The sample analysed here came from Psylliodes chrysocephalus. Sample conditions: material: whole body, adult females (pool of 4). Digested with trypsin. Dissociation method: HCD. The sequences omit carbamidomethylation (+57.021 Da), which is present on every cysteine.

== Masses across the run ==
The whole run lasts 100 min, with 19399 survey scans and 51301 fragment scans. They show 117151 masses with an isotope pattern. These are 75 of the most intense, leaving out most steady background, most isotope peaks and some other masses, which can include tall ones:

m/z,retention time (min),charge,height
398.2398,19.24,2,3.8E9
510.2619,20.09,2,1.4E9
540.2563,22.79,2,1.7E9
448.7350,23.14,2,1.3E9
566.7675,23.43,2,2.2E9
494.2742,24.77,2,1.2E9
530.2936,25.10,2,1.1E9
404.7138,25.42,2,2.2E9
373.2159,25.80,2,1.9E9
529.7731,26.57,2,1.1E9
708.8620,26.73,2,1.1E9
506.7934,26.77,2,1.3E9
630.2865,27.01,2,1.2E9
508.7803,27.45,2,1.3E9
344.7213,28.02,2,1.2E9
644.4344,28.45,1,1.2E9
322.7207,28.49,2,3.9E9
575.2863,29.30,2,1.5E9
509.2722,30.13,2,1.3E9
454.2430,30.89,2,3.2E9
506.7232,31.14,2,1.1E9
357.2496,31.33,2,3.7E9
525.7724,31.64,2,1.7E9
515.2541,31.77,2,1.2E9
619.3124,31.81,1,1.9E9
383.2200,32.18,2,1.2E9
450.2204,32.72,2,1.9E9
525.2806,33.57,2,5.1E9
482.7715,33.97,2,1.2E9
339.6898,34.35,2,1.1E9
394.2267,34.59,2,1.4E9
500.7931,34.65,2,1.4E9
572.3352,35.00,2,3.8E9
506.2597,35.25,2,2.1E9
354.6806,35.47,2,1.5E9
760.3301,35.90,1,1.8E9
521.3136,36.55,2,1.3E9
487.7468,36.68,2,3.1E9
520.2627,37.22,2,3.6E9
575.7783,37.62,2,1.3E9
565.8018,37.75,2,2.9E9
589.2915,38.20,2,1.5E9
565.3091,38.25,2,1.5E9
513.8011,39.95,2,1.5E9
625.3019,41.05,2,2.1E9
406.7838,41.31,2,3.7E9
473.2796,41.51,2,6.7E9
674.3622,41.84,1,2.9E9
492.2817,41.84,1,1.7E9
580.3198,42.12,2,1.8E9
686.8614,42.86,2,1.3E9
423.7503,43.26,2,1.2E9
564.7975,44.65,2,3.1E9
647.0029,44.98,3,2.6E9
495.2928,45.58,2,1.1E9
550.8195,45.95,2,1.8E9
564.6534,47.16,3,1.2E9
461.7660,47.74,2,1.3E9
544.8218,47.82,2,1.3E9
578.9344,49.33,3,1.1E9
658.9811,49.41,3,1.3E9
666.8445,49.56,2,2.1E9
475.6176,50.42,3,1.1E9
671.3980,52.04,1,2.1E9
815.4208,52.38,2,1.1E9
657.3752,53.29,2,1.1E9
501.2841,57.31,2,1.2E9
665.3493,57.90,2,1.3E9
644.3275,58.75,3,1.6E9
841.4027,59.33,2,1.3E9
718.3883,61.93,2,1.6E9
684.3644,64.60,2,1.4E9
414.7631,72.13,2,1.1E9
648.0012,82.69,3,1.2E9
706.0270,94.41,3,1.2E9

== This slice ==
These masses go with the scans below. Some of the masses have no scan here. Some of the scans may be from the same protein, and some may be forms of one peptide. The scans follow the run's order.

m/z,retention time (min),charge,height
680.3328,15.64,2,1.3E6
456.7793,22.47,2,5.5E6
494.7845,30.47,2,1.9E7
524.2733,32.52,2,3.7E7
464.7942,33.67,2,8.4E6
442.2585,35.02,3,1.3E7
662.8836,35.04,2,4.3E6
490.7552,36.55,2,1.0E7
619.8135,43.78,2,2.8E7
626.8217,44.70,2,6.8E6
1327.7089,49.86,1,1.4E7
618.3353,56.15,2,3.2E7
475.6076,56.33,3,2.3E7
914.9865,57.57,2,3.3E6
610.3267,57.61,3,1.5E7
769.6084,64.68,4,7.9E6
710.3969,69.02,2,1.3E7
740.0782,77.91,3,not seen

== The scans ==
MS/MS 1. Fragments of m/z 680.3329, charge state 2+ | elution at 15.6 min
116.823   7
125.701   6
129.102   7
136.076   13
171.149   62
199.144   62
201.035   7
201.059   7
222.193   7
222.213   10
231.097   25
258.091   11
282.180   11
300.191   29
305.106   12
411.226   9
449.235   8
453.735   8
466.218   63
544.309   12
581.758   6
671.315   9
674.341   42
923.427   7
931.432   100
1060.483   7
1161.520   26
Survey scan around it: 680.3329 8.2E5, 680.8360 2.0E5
Top hit: VVTEPCPQTSNK [90%]
Source protein: L-lactate dehydrogenase (PSYICH_LOCUS1079, A0A9P0CBB3)
Fragment annotation:
  129.102 y(1)-H2O
  171.149 a(2)
  199.144 b(2)
  231.097 int(TE)
  258.091 int(PC)
  282.180 b(3)-H2O
  300.191 b(3)
  411.226 b(4)-H2O
  449.235 y(4)
  466.218 y(8)^2
  674.341 y(6)
  931.432 y(8)
  1060.483 y(9)
  1161.520 y(10)

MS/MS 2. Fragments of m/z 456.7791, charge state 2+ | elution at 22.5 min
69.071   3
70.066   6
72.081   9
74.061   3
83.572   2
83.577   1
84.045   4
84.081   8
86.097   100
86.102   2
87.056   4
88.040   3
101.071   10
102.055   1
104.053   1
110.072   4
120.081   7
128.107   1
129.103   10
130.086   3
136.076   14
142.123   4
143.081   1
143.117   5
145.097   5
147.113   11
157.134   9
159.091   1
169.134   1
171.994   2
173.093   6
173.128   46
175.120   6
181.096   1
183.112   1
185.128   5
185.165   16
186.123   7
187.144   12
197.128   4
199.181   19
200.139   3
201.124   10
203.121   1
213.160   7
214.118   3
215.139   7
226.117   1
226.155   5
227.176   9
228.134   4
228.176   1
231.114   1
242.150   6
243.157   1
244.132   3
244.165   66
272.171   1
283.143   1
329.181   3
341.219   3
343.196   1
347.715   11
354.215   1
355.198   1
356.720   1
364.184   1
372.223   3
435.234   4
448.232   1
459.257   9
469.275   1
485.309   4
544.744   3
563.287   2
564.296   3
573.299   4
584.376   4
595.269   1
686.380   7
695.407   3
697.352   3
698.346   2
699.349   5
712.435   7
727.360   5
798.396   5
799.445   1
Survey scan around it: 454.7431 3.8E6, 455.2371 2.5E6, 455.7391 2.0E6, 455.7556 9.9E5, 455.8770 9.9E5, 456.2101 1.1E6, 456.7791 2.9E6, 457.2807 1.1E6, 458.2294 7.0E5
Top hit: SIQVIQPK [99%]
Source protein: a variant or close relative of Glucose-6-phosphate 1-dehydrogenase (PSYICH_LOCUS4146, A0A9P0CN54)
Fragment annotation:
  70.066 imm(P)
  72.081 imm(V)
  84.045 imm(Q-NH3)
  84.081 imm(K-NH3)
  86.097 imm(L/I)
  101.071 imm(Q)
  129.103 y(1)-H2O
  130.086 y(1)-NH3
  147.113 y(1)
  173.128 a(2)
  183.112 b(2)-H2O
  185.165 int(VI-CO)
  200.139 int(QV-CO)
  201.124 b(2)
  213.160 int(VI)
  226.117 int(QP)
  226.155 y(2)-H2O
  228.134 int(QV)
  242.150 int(IQ)
  243.157 y(4)^2
  244.165 y(2)
  329.181 b(3)
  341.219 int(IQV)
  354.215 y(3)-H2O
  355.198 y(3)-NH3
  356.720 y(6)^2
  372.223 y(3)
  469.275 int(QVIQ)
  485.309 y(4)
  584.376 y(5)
  695.407 y(6)-NH3
  712.435 y(6)

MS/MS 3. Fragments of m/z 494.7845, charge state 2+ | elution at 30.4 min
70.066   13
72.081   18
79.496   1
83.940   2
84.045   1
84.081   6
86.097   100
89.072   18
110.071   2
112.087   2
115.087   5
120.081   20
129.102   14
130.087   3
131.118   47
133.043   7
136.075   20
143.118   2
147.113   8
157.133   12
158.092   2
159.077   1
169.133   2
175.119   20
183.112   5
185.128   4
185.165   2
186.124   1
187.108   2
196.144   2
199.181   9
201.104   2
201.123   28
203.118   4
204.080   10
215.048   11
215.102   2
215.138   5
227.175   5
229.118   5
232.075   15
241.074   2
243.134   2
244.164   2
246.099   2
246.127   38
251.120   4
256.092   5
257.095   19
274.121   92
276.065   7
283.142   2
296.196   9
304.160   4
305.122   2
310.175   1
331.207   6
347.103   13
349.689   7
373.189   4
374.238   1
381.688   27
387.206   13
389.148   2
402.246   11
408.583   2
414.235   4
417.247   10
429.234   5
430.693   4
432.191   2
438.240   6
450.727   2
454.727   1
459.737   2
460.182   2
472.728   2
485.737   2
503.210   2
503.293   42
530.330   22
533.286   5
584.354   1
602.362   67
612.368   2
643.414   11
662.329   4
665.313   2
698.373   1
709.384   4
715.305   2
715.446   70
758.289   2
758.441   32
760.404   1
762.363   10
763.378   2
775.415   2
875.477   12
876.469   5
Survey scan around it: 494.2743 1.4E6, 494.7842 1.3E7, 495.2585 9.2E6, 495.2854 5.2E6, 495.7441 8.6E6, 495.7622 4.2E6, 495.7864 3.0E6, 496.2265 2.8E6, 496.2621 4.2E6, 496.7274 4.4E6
Top hit: LCIVTAGVR [99%]
Source protein: L-lactate dehydrogenase (PSYICH_LOCUS1079, A0A9P0CBB3)
Fragment annotation:
  72.081 imm(V)
  86.097 imm(L/I)
  112.087 imm(R-NH3)
  133.043 imm(C(cam))
  158.092 y(1)-NH3
  175.119 y(1)
  183.112 int(VT-H2O)
  201.123 int(VT)
  246.127 a(2)
  274.121 b(2)
  331.207 y(3)
  373.189 int(CIV)
  387.206 b(3)
  402.246 y(4)
  429.234 y(8)-H2O^2
  438.240 y(8)^2
  503.293 y(5)
  584.354 y(6)-H2O
  602.362 y(6)
  715.446 y(7)
  875.477 y(8)

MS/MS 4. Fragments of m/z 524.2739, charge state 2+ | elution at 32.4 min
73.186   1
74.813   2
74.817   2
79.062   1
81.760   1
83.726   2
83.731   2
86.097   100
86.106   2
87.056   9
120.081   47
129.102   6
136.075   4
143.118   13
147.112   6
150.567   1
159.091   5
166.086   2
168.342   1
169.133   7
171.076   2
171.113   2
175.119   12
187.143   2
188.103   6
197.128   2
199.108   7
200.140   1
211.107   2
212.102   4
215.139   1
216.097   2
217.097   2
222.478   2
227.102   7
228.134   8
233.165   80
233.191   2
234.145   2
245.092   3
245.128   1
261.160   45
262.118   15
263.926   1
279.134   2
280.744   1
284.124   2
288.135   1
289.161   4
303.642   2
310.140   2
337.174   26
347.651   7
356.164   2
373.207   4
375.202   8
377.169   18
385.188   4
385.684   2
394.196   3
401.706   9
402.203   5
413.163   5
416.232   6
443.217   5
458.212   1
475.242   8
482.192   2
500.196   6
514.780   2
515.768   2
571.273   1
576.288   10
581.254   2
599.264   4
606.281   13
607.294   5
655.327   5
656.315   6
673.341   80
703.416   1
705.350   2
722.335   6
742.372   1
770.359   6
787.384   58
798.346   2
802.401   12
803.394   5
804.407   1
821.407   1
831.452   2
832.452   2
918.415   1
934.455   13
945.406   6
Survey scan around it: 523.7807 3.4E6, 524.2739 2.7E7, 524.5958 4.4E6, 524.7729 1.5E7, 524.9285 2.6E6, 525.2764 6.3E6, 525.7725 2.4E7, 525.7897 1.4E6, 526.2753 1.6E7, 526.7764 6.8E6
Top hit: IFNPTWNR [99%]
Source protein: Glucose-6-phosphate 1-dehydrogenase (PSYICH_LOCUS4146, A0A9P0CN54)
Fragment annotation:
  86.097 imm(L/I)
  87.056 imm(N)
  120.081 imm(F)
  159.091 imm(W)
  171.113 int(PT-CO)
  175.119 y(1)
  199.108 int(PT)
  212.102 int(NP)
  233.165 a(2)
  261.160 b(2)
  262.118 int(FN)
  288.135 int(TW)
  289.161 y(2)
  337.174 y(5)^2
  375.202 b(3)
  385.188 y(6)-H2O^2
  385.684 y(6)-NH3^2
  394.196 y(6)^2
  458.212 y(3)-NH3
  475.242 y(3)
  576.288 y(4)
  655.327 y(5)-H2O
  656.315 y(5)-NH3
  673.341 y(5)
  770.359 y(6)-NH3
  787.384 y(6)
  934.455 y(7)

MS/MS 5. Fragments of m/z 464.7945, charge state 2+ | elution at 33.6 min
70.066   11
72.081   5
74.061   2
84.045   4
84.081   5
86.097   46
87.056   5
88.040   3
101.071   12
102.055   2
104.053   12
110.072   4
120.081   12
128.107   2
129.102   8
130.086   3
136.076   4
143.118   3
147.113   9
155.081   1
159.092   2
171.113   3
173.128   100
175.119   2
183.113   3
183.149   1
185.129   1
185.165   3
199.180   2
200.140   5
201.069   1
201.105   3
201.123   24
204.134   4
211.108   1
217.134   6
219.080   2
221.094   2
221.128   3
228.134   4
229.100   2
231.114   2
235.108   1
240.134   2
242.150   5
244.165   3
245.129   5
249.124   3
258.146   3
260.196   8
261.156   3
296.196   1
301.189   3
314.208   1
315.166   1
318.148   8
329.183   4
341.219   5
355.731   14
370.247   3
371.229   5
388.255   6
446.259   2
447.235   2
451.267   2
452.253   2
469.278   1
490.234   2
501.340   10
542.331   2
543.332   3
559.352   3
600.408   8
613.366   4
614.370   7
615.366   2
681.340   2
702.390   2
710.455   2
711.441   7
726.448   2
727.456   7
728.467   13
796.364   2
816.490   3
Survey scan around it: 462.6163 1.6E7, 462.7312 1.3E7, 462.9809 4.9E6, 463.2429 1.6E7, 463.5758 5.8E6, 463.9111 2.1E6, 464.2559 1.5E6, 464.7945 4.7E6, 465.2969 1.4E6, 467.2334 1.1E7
Top hit: SIQVIQLK [99%]
Source protein: Glucose-6-phosphate 1-dehydrogenase (PSYICH_LOCUS4146, A0A9P0CN54)
Fragment annotation:
  72.081 imm(V)
  84.045 imm(Q-NH3)
  84.081 imm(K-NH3)
  86.097 imm(L/I)
  101.071 imm(Q)
  129.102 y(1)-H2O
  130.086 y(1)-NH3
  147.113 y(1)
  173.128 a(2)
  183.113 b(2)-H2O
  200.140 int(QV-CO)
  201.123 b(2)
  228.134 int(QV)
  242.150 int(IQ)
  260.196 y(2)
  301.189 a(3)
  329.183 b(3)
  341.219 int(IQV)
  370.247 y(3)-H2O
  371.229 y(3)-NH3
  388.255 y(3)
  469.278 int(QVIQ)
  501.340 y(4)
  600.408 y(5)
  711.441 y(6)-NH3
  728.467 y(6)

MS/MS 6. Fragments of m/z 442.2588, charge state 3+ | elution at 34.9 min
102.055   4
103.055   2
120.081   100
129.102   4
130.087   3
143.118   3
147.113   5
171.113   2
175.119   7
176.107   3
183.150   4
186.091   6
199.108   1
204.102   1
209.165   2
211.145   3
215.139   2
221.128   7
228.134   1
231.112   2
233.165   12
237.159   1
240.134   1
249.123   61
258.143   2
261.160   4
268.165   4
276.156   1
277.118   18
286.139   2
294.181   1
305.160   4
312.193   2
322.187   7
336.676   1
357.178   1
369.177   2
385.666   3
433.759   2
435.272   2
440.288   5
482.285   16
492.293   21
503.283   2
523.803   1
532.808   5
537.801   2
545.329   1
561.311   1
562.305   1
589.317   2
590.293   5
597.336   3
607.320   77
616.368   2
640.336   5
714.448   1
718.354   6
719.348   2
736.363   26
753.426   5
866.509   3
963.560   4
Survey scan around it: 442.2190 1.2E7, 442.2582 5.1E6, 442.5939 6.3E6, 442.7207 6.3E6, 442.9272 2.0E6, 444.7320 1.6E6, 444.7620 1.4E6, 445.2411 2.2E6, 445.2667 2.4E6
Top hit: IFTPLLHQVEK [99%]
Source protein: a variant or close relative of Glucose-6-phosphate 1-dehydrogenase (PSYICH_LOCUS4146, A0A9P0CN54)
Fragment annotation:
  102.055 imm(E)
  120.081 imm(F)
  129.102 y(1)-H2O
  130.087 y(1)-NH3
  147.113 y(1)
  233.165 a(2)
  258.143 y(2)-H2O
  261.160 b(2)
  276.156 y(2)
  294.181 int(TPL-H2O)
  312.193 int(TPL)
  357.178 int(QVE)
  433.759 y(7)^2
  482.285 y(8)^2
  492.293 int(LLHQ)
  503.283 y(4)
  523.803 y(9)-H2O^2
  532.808 y(9)^2
  597.336 y(10)-H2O^2
  640.336 y(5)
  753.426 y(6)
  866.509 y(7)
  963.560 y(8)

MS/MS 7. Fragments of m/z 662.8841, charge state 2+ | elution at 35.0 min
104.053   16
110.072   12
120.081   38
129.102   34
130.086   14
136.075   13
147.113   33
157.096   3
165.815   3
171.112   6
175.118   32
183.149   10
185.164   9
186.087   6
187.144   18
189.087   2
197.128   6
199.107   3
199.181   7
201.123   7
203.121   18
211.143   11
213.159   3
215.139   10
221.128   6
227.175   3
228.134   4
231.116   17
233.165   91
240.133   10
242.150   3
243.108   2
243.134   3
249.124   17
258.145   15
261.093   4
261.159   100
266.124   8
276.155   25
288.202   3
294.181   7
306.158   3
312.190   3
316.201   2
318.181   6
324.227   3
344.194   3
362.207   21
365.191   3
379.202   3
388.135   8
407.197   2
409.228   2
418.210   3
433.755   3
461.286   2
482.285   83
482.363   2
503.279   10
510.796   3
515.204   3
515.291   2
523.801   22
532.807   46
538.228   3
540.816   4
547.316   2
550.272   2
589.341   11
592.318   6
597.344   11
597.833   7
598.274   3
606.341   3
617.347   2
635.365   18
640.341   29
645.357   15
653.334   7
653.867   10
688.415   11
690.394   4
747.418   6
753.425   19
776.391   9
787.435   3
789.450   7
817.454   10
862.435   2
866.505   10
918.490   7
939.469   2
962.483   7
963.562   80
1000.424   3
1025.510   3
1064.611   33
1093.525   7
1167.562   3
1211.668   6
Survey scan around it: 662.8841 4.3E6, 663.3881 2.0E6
The same neutral mass as scan 6, at another charge and at about the same time. Shared peaks include scan 6's y(4), y(5), y(6), y(7), y(7)^2, y(8), y(8)^2 and y(9)^2.
Top hit: IFTPLLHQVEK [99%]
Source protein: a variant or close relative of Glucose-6-phosphate 1-dehydrogenase (PSYICH_LOCUS4146, A0A9P0CN54)
Fragment annotation:
  110.072 imm(H)
  120.081 imm(F)
  129.102 y(1)-H2O
  130.086 y(1)-NH3
  147.113 y(1)
  171.112 int(TP-CO)
  183.149 int(PL-CO)
  199.107 int(TP)
  199.181 int(LL-CO)
  211.143 int(PL)
  221.128 int(FT-CO)
  227.175 int(LL)
  228.134 int(QV)
  233.165 a(2)
  249.124 int(FT)
  258.145 y(2)-H2O
  261.159 b(2)
  266.124 int(HQ)
  276.155 y(2)
  294.181 int(TPL-H2O)
  312.190 int(TPL)
  324.227 int(PLL)
  344.194 b(3)-H2O
  362.207 b(3)
  365.191 int(HQV)
  433.755 y(7)^2
  461.286 int(PLLH)
  482.285 y(8)^2
  503.279 y(4)
  523.801 y(9)-H2O^2
  532.807 y(9)^2
  589.341 int(PLLHQ)
  597.833 y(10)-NH3^2
  606.341 y(10)^2
  640.341 y(5)
  688.415 int(PLLHQV)
  753.425 y(6)
  866.505 y(7)
  963.562 y(8)
  1064.611 y(9)
  1211.668 y(10)

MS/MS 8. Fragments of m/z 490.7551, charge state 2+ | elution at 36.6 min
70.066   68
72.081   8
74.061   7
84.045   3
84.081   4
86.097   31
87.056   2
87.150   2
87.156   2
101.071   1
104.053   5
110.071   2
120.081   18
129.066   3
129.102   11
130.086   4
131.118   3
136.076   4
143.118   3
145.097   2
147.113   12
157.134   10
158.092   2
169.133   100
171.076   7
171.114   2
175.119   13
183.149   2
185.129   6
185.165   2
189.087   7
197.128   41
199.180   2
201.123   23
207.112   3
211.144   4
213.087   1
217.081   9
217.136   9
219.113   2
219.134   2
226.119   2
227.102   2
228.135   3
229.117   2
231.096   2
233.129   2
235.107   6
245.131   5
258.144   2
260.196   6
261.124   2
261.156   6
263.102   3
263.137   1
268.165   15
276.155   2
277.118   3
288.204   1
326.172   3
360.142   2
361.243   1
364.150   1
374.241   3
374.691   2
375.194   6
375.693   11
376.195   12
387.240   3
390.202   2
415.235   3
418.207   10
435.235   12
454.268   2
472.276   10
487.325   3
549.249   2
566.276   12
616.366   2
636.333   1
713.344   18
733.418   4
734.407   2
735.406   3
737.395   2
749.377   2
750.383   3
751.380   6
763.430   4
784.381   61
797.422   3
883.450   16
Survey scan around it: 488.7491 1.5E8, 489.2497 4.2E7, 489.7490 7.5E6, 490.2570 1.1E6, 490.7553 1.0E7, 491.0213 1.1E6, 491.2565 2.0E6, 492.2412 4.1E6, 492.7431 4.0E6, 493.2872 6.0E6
Top hit: PVAFMPYR [90%]
Fragment annotation:
  70.066 imm(P)
  72.081 imm(V)
  104.053 imm(M)
  120.081 imm(F)
  136.076 imm(Y)
  143.118 int(VA-CO)
  158.092 y(1)-NH3
  169.133 a(2)
  171.114 int(VA)
  175.119 y(1)
  197.128 b(2)
  219.113 int(AF)
  233.129 int(PY-CO)
  261.124 int(PY)
  268.165 b(3)
  387.240 a(4)
  415.235 b(4)
  418.207 y(3)-NH3
  435.235 y(3)
  549.249 y(4)-NH3
  566.276 y(4)
  713.344 y(5)
  784.381 y(6)
  883.450 y(7)

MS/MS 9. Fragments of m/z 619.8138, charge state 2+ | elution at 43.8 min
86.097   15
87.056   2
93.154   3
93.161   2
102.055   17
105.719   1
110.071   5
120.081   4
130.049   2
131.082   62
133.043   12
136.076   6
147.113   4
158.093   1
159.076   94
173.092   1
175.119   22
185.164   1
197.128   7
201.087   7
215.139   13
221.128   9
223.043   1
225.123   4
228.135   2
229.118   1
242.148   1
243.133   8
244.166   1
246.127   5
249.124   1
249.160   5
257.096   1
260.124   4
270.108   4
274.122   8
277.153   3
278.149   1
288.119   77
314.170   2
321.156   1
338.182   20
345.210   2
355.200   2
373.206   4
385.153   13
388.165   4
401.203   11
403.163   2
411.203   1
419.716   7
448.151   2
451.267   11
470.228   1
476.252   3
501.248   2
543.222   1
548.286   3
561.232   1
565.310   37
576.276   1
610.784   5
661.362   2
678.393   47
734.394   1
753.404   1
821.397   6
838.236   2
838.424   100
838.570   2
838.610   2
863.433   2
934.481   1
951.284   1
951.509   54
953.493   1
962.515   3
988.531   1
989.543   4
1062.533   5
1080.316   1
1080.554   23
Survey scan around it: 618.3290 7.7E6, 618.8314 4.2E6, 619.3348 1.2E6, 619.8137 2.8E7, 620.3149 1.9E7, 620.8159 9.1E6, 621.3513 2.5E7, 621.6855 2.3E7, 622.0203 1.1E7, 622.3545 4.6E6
Top hit: SAELCLNLYR [99%]
Source protein: Glucose-6-phosphate 1-dehydrogenase (PSYICH_LOCUS4146, A0A9P0CN54)
Fragment annotation:
  86.097 imm(L/I)
  87.056 imm(N)
  102.055 imm(E)
  131.082 a(2)
  133.043 imm(C(cam))
  136.076 imm(Y)
  158.093 y(1)-NH3
  159.076 b(2)
  173.092 int(AE-CO)
  175.119 y(1)
  201.087 int(AE)
  215.139 int(EL-CO)
  225.123 int(EL-H2O)
  228.135 int(LN)
  243.133 int(EL)
  246.127 int(LC-CO)
  249.160 int(LY-CO)
  260.124 a(3)
  270.108 b(3)-H2O
  274.122 int(LC)
  277.153 int(LY)
  288.119 b(3)
  314.170 int(AEL)
  321.156 y(2)-NH3
  338.182 y(2)
  373.206 a(4)
  385.153 int(ELC-H2O)
  388.165 int(CLN)
  401.203 b(4)
  403.163 int(ELC)
  411.203 y(6)-NH3^2
  419.716 y(6)^2
  451.267 y(3)
  501.248 int(LCLN)
  543.222 b(5)-H2O
  548.286 y(4)-NH3
  561.232 b(5)
  565.310 y(4)
  661.362 y(5)-NH3
  678.393 y(5)
  821.397 y(6)-NH3
  838.424 y(6)
  934.481 y(7)-NH3
  951.509 y(7)
  1062.533 y(8)-H2O
  1080.554 y(8)

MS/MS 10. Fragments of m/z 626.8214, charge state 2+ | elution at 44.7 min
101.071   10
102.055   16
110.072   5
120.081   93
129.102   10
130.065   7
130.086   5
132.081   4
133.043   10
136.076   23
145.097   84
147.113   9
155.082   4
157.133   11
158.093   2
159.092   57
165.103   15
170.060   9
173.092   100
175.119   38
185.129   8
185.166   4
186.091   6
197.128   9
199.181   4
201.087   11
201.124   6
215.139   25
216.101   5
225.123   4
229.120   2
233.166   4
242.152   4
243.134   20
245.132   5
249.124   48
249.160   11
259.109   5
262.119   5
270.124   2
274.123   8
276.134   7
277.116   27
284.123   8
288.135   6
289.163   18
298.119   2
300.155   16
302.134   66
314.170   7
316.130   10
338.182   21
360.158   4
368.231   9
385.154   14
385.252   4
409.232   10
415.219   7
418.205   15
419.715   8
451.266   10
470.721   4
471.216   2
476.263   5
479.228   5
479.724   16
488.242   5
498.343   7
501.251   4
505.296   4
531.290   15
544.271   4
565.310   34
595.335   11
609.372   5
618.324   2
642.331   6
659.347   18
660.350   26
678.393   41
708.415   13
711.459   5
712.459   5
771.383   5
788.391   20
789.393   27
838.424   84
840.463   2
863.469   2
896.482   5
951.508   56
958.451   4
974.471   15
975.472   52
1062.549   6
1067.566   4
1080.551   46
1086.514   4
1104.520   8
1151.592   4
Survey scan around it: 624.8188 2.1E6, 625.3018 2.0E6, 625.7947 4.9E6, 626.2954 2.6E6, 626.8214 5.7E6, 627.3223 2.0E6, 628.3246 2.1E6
Top hit: TAELCLNLYR [99%]
Source protein: a variant or close relative of Glucose-6-phosphate 1-dehydrogenase (PSYICH_LOCUS4146, A0A9P0CN54)
Fragment annotation:
  102.055 imm(E)
  133.043 imm(C(cam))
  136.076 imm(Y)
  145.097 a(2)
  155.082 b(2)-H2O
  158.093 y(1)-NH3
  173.092 b(2)
  175.119 y(1)
  201.087 int(AE)
  215.139 int(EL-CO)
  225.123 int(EL-H2O)
  243.134 int(EL)
  274.123 int(LC)
  284.123 b(3)-H2O
  302.134 b(3)
  314.170 int(AEL)
  338.182 y(2)
  415.219 b(4)
  419.715 y(6)^2
  451.266 y(3)
  501.251 int(LCLN)
  565.310 y(4)
  678.393 y(5)
  838.424 y(6)
  951.508 y(7)
  1062.549 y(8)-H2O
  1080.551 y(8)
  1151.592 y(9)

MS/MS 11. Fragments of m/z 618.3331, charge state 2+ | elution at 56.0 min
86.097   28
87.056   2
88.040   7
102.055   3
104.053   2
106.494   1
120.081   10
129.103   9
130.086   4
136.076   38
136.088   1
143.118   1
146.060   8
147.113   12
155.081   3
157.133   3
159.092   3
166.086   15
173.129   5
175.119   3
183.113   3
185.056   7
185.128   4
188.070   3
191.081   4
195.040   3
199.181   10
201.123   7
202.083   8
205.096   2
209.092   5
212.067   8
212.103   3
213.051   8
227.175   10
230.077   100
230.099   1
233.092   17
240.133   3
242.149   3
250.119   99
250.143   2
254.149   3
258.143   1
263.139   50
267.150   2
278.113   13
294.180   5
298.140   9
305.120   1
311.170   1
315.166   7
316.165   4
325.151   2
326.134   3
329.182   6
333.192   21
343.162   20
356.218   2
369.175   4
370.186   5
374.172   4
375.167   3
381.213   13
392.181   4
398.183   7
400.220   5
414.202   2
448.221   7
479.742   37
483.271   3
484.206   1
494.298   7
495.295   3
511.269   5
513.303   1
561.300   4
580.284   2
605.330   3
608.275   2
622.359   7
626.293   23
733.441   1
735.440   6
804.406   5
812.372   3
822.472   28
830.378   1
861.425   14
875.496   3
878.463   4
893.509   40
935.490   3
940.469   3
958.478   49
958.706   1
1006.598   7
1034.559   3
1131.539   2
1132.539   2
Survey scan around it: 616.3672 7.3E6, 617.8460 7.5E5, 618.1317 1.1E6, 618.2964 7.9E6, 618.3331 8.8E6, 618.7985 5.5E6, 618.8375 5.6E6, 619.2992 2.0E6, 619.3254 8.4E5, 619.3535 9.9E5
Top hit: DNIASIQISFK [99%]
Source protein: Glucose-6-phosphate 1-dehydrogenase (PSYICH_LOCUS4146, A0A9P0CN54)
Fragment annotation:
  86.097 imm(L/I)
  87.056 imm(N)
  88.040 a(1)
  120.081 imm(F)
  129.103 y(1)-H2O
  130.086 y(1)-NH3
  147.113 y(1)
  202.083 a(2)
  212.067 b(2)-H2O
  213.051 b(2)-NH3
  230.077 b(2)
  294.180 y(2)
  311.170 int(SIQ-H2O)
  315.166 a(3)
  325.151 b(3)-H2O
  326.134 b(3)-NH3
  329.182 int(SIQ)
  343.162 b(3)
  381.213 y(3)
  400.220 int(ASIQ)
  414.202 b(4)
  484.206 b(5)-NH3
  494.298 y(4)
  605.330 y(5)-NH3
  622.359 y(5)
  735.440 y(6)
  822.472 y(7)
  875.496 y(8)-H2O
  893.509 y(8)
  1006.598 y(9)
Probable co-eluting peptide: NYPGGWLDWK (2+, m/z 618.30): b(2) 278.113, y(2) 333.192, b(3) 375.167, y(3) 448.221, y(4) 561.300, y(6) 804.406, y(7) 861.425, y(8) 958.478

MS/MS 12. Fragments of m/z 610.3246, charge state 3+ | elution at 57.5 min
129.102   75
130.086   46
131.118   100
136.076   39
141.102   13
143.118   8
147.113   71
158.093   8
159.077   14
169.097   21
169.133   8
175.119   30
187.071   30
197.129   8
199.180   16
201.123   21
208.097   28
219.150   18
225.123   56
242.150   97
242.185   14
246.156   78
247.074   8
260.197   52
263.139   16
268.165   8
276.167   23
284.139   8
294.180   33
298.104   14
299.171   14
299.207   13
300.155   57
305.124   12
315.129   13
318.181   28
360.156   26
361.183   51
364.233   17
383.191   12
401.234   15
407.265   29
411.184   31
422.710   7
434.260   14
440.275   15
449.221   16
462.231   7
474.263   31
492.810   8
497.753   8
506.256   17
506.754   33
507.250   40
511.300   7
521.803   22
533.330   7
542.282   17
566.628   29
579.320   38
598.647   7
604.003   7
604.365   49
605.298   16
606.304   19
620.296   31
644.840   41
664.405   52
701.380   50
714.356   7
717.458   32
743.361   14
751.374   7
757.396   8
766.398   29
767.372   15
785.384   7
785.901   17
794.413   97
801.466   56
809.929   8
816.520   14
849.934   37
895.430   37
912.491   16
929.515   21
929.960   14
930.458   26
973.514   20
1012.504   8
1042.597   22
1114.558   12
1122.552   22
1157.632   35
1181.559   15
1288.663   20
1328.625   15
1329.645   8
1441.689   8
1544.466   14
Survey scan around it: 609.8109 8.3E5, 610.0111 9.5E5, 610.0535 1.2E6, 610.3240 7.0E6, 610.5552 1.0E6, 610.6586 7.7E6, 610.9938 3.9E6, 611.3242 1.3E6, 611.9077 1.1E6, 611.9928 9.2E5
Top hit: LQGELMDLQHGSLFLK [99%]
Source protein: L-lactate dehydrogenase (PSYICH_LOCUS1079, A0A9P0CBB3)
Fragment annotation:
  129.102 y(1)-H2O
  130.086 y(1)-NH3
  147.113 y(1)
  225.123 b(2)-NH3
  242.150 b(2)
  242.185 y(2)-H2O
  260.197 y(2)
  299.171 b(3)
  300.155 int(GEL)
  315.129 int(QGE)
  360.156 int(LMD)
  401.234 y(7)^2
  407.265 y(3)
  411.184 b(4)-NH3
  521.803 y(9)^2
  579.320 y(10)^2
  644.840 y(11)^2
  664.405 y(6)
  701.380 y(12)^2
  757.396 y(13)-NH3^2
  785.384 b(14)^2
  785.901 y(14)-NH3^2
  794.413 y(14)^2
  801.466 y(7)
  849.934 y(15)-NH3^2
  912.491 y(8)-NH3
  929.515 y(8)
  1042.597 y(9)
  1157.632 y(10)
  1288.663 y(11)
Probable co-eluting peptide: IIHFIGSSKPWLQYFNTETR (4+, m/z 610.07): y(1) 175.119, y(2) 276.167, b(3) 364.233, y(4) 506.256, b(4) 511.300, y(5) 620.296, y(6) 767.372

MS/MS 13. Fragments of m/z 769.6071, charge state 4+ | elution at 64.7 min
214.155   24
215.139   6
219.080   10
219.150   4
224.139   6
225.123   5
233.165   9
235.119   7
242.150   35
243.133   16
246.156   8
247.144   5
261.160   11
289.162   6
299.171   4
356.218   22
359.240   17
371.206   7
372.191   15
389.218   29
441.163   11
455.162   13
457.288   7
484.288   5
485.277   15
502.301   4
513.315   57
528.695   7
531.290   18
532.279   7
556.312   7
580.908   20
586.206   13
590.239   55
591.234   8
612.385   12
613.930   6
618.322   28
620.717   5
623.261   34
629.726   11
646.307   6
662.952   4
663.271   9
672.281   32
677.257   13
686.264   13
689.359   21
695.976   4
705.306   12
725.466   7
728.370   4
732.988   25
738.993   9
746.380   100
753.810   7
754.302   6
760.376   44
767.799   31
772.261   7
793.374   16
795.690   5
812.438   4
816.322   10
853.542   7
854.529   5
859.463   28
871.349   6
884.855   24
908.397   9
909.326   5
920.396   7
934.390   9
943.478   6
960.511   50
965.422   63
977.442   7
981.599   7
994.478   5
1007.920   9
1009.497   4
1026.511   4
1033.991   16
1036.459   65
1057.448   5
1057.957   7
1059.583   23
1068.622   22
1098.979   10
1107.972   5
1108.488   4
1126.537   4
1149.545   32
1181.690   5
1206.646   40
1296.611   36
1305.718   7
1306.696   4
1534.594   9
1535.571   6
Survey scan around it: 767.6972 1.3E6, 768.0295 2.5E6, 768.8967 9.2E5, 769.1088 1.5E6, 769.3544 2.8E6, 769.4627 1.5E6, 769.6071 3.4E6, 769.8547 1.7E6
Top hit: DMDHDGTHFDSLYPHVFVTLGASGDLAR at M+2 [99%]
Source protein: Glucose-6-phosphate 1-dehydrogenase (PSYICH_LOCUS4146, A0A9P0CN54)
Fragment annotation:
  215.139 int(TL)
  219.080 a(2)
  219.150 int(VF-CO)
  235.119 int(PH)
  242.150 int(LGA)
  246.156 y(2)
  247.144 int(VF)
  359.240 y(3)
  455.162 b(8)^2
  528.695 b(9)^2
  531.290 y(5)
  586.206 b(10)^2
  590.239 b(15)^3
  618.322 y(6)
  620.717 b(11)-H2O^2
  623.261 b(16)^3
  629.726 b(11)^2
  672.281 b(17)^3
  677.257 b(12)-H2O^2
  686.264 b(12)^2
  689.359 y(7)
  705.306 b(18)^3
  728.370 y(8)-H2O
  738.993 b(19)^3
  746.380 y(8)
  767.799 b(13)^2
  772.261 b(7)
  795.690 b(21)^3
  816.322 b(14)^2
  859.463 y(9)
  884.855 b(15)^2
  909.326 b(8)
  934.390 b(16)^2
  943.478 y(10)-NH3
  960.511 y(10)
  1007.920 b(17)^2
  1057.448 b(18)^2
  1057.957 b(18)^2 iso1
  1059.583 y(11)
  1098.979 b(19)-H2O^2
  1107.972 b(19)^2
  1206.646 y(12)
  1305.718 y(13)
  1534.594 b(13)

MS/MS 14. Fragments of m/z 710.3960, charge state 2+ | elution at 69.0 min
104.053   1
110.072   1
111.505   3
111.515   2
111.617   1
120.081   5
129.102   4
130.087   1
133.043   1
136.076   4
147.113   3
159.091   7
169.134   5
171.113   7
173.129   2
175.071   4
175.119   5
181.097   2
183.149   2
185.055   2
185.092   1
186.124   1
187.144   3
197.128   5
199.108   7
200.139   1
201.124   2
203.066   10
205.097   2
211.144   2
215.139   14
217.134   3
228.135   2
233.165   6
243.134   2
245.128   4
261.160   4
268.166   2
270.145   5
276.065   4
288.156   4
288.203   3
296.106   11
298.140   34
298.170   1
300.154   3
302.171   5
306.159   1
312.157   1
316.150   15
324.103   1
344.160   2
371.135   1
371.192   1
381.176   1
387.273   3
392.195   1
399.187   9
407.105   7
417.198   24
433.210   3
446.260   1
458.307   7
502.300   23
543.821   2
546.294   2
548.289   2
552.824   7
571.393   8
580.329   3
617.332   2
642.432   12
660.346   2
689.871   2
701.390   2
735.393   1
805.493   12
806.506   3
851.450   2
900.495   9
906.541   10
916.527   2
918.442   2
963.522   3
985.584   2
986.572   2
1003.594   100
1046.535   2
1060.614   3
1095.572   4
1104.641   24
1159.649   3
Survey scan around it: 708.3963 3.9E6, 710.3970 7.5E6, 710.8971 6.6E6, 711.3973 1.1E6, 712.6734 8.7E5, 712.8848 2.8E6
Top hit: DSITPTYALAVLR [99%]
Source protein: Glucose-6-phosphate 1-dehydrogenase (PSYICH_LOCUS4146, A0A9P0CN54)
Fragment annotation:
  136.076 imm(Y)
  171.113 int(AV)
  173.129 int(SI-CO)
  175.071 a(2)
  175.119 y(1)
  181.097 int(TP-H2O)
  185.055 b(2)-H2O
  187.144 int(IT-CO)
  197.128 int(IT-H2O)
  199.108 int(TP)
  201.124 int(SI)
  203.066 b(2)
  215.139 int(IT)
  288.156 a(3)
  288.203 y(2)
  298.140 b(3)-H2O
  300.154 int(TPT)
  302.171 int(SIT)
  316.150 b(3)
  387.273 y(3)
  399.187 b(4)-H2O
  417.198 b(4)
  433.210 int(PTYA)
  458.307 y(4)
  502.300 y(9)^2
  543.821 y(10)-H2O^2
  546.294 int(PTYAL)
  552.824 y(10)^2
  571.393 y(5)
  617.332 int(PTYALA)
  642.432 y(6)
  701.390 p-H2O^2
  805.493 y(7)
  906.541 y(8)
  985.584 y(9)-H2O
  986.572 y(9)-NH3
  1003.594 y(9)
  1104.641 y(10)

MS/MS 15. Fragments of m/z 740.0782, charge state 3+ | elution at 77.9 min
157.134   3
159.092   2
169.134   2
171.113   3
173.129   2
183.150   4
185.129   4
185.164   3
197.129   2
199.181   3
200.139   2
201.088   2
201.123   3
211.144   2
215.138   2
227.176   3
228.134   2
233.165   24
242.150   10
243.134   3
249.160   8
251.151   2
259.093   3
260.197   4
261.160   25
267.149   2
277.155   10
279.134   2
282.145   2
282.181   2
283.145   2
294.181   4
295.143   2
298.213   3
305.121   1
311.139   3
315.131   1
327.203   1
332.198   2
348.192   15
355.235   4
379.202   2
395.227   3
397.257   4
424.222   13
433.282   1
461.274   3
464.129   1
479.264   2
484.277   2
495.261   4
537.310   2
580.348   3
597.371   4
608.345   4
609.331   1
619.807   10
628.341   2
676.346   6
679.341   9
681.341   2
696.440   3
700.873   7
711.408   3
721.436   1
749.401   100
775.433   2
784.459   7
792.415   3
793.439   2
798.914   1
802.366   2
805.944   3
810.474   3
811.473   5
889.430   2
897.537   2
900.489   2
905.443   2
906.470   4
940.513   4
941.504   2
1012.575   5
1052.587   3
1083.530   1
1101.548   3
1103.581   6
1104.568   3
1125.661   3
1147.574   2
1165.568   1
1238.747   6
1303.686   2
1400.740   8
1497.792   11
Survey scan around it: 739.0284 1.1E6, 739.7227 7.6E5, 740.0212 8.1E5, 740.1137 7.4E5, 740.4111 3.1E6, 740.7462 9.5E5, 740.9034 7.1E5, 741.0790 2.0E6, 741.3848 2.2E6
Top hit: LFYLALPPSIYEDVTVHIK [99%]
Source protein: a variant or close relative of Glucose-6-phosphate 1-dehydrogenase (PSYICH_LOCUS4146, A0A9P0CN54)
Fragment annotation:
  157.134 int(LA-CO)
  173.129 int(SI-CO)
  183.150 int(LP-CO)
  185.129 int(LA)
  201.123 int(SI)
  211.144 int(LP)
  233.165 a(2)
  249.160 int(YL-CO)
  251.151 int(HI)
  260.197 y(2)
  261.160 b(2)
  277.155 int(YL)
  282.145 int(PPS)
  282.181 int(ALP)
  283.145 int(FY-CO)
  298.213 int(LAL)
  311.139 int(FY)
  348.192 int(YLA)
  395.227 int(LPPS)
  397.257 y(3)
  424.222 b(3)
  461.274 int(YLAL)
  495.261 int(FYLA)
  537.310 b(4)
  580.348 y(5)-NH3
  597.371 y(5)
  608.345 b(5)
  696.440 y(6)
  700.873 y(12)^2
  721.436 b(6)
  749.401 y(13)^2
  805.944 y(14)^2
  811.473 y(7)
  940.513 y(8)
  1103.581 y(9)
  1303.686 y(11)
  1400.740 y(12)
  1497.792 y(13)

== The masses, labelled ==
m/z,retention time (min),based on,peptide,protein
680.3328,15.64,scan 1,VVTEPCPQTSNK,L-lactate dehydrogenase (A0A9P0CBB3)
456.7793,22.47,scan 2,SIQVIQPK,a variant or close relative of Glucose-6-phosphate 1-dehydrogenase (A0A9P0CN54)
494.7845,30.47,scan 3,LCIVTAGVR,L-lactate dehydrogenase (A0A9P0CBB3)
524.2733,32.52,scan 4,IFNPTWNR,Glucose-6-phosphate 1-dehydrogenase (A0A9P0CN54)
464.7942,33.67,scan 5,SIQVIQLK,Glucose-6-phosphate 1-dehydrogenase (A0A9P0CN54)
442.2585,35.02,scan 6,IFTPLLHQVEK,a variant or close relative of Glucose-6-phosphate 1-dehydrogenase (A0A9P0CN54)
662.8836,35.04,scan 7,IFTPLLHQVEK,a variant or close relative of Glucose-6-phosphate 1-dehydrogenase (A0A9P0CN54)
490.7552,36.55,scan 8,PVAFMPYR,-
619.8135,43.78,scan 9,SAELCLNLYR,Glucose-6-phosphate 1-dehydrogenase (A0A9P0CN54)
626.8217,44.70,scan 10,TAELCLNLYR,a variant or close relative of Glucose-6-phosphate 1-dehydrogenase (A0A9P0CN54)
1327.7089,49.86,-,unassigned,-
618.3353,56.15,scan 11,DNIASIQISFK,Glucose-6-phosphate 1-dehydrogenase (A0A9P0CN54)
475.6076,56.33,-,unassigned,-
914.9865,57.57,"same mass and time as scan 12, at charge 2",LQGELMDLQHGSLFLK,L-lactate dehydrogenase (A0A9P0CBB3)
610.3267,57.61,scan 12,LQGELMDLQHGSLFLK,L-lactate dehydrogenase (A0A9P0CBB3)
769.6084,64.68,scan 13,DMDHDGTHFDSLYPHVFVTLGASGDLAR at M+2,Glucose-6-phosphate 1-dehydrogenase (A0A9P0CN54)
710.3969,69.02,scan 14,DSITPTYALAVLR,Glucose-6-phosphate 1-dehydrogenase (A0A9P0CN54)
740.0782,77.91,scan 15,LFYLALPPSIYEDVTVHIK,a variant or close relative of Glucose-6-phosphate 1-dehydrogenase (A0A9P0CN54)

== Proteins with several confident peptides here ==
- Scans 1, 3 and 12: 3 peptides of L-lactate dehydrogenase (PSYICH_LOCUS1079, A0A9P0CBB3). These scans cover residues 11-22, 58-73 and 91-99 of its 338 residues.
- Scans 2, 4, 5, 6, 7, 9, 10, 11, 13, 14 and 15: 10 peptides of Glucose-6-phosphate 1-dehydrogenase (PSYICH_LOCUS4146, A0A9P0CN54) or of its close relatives.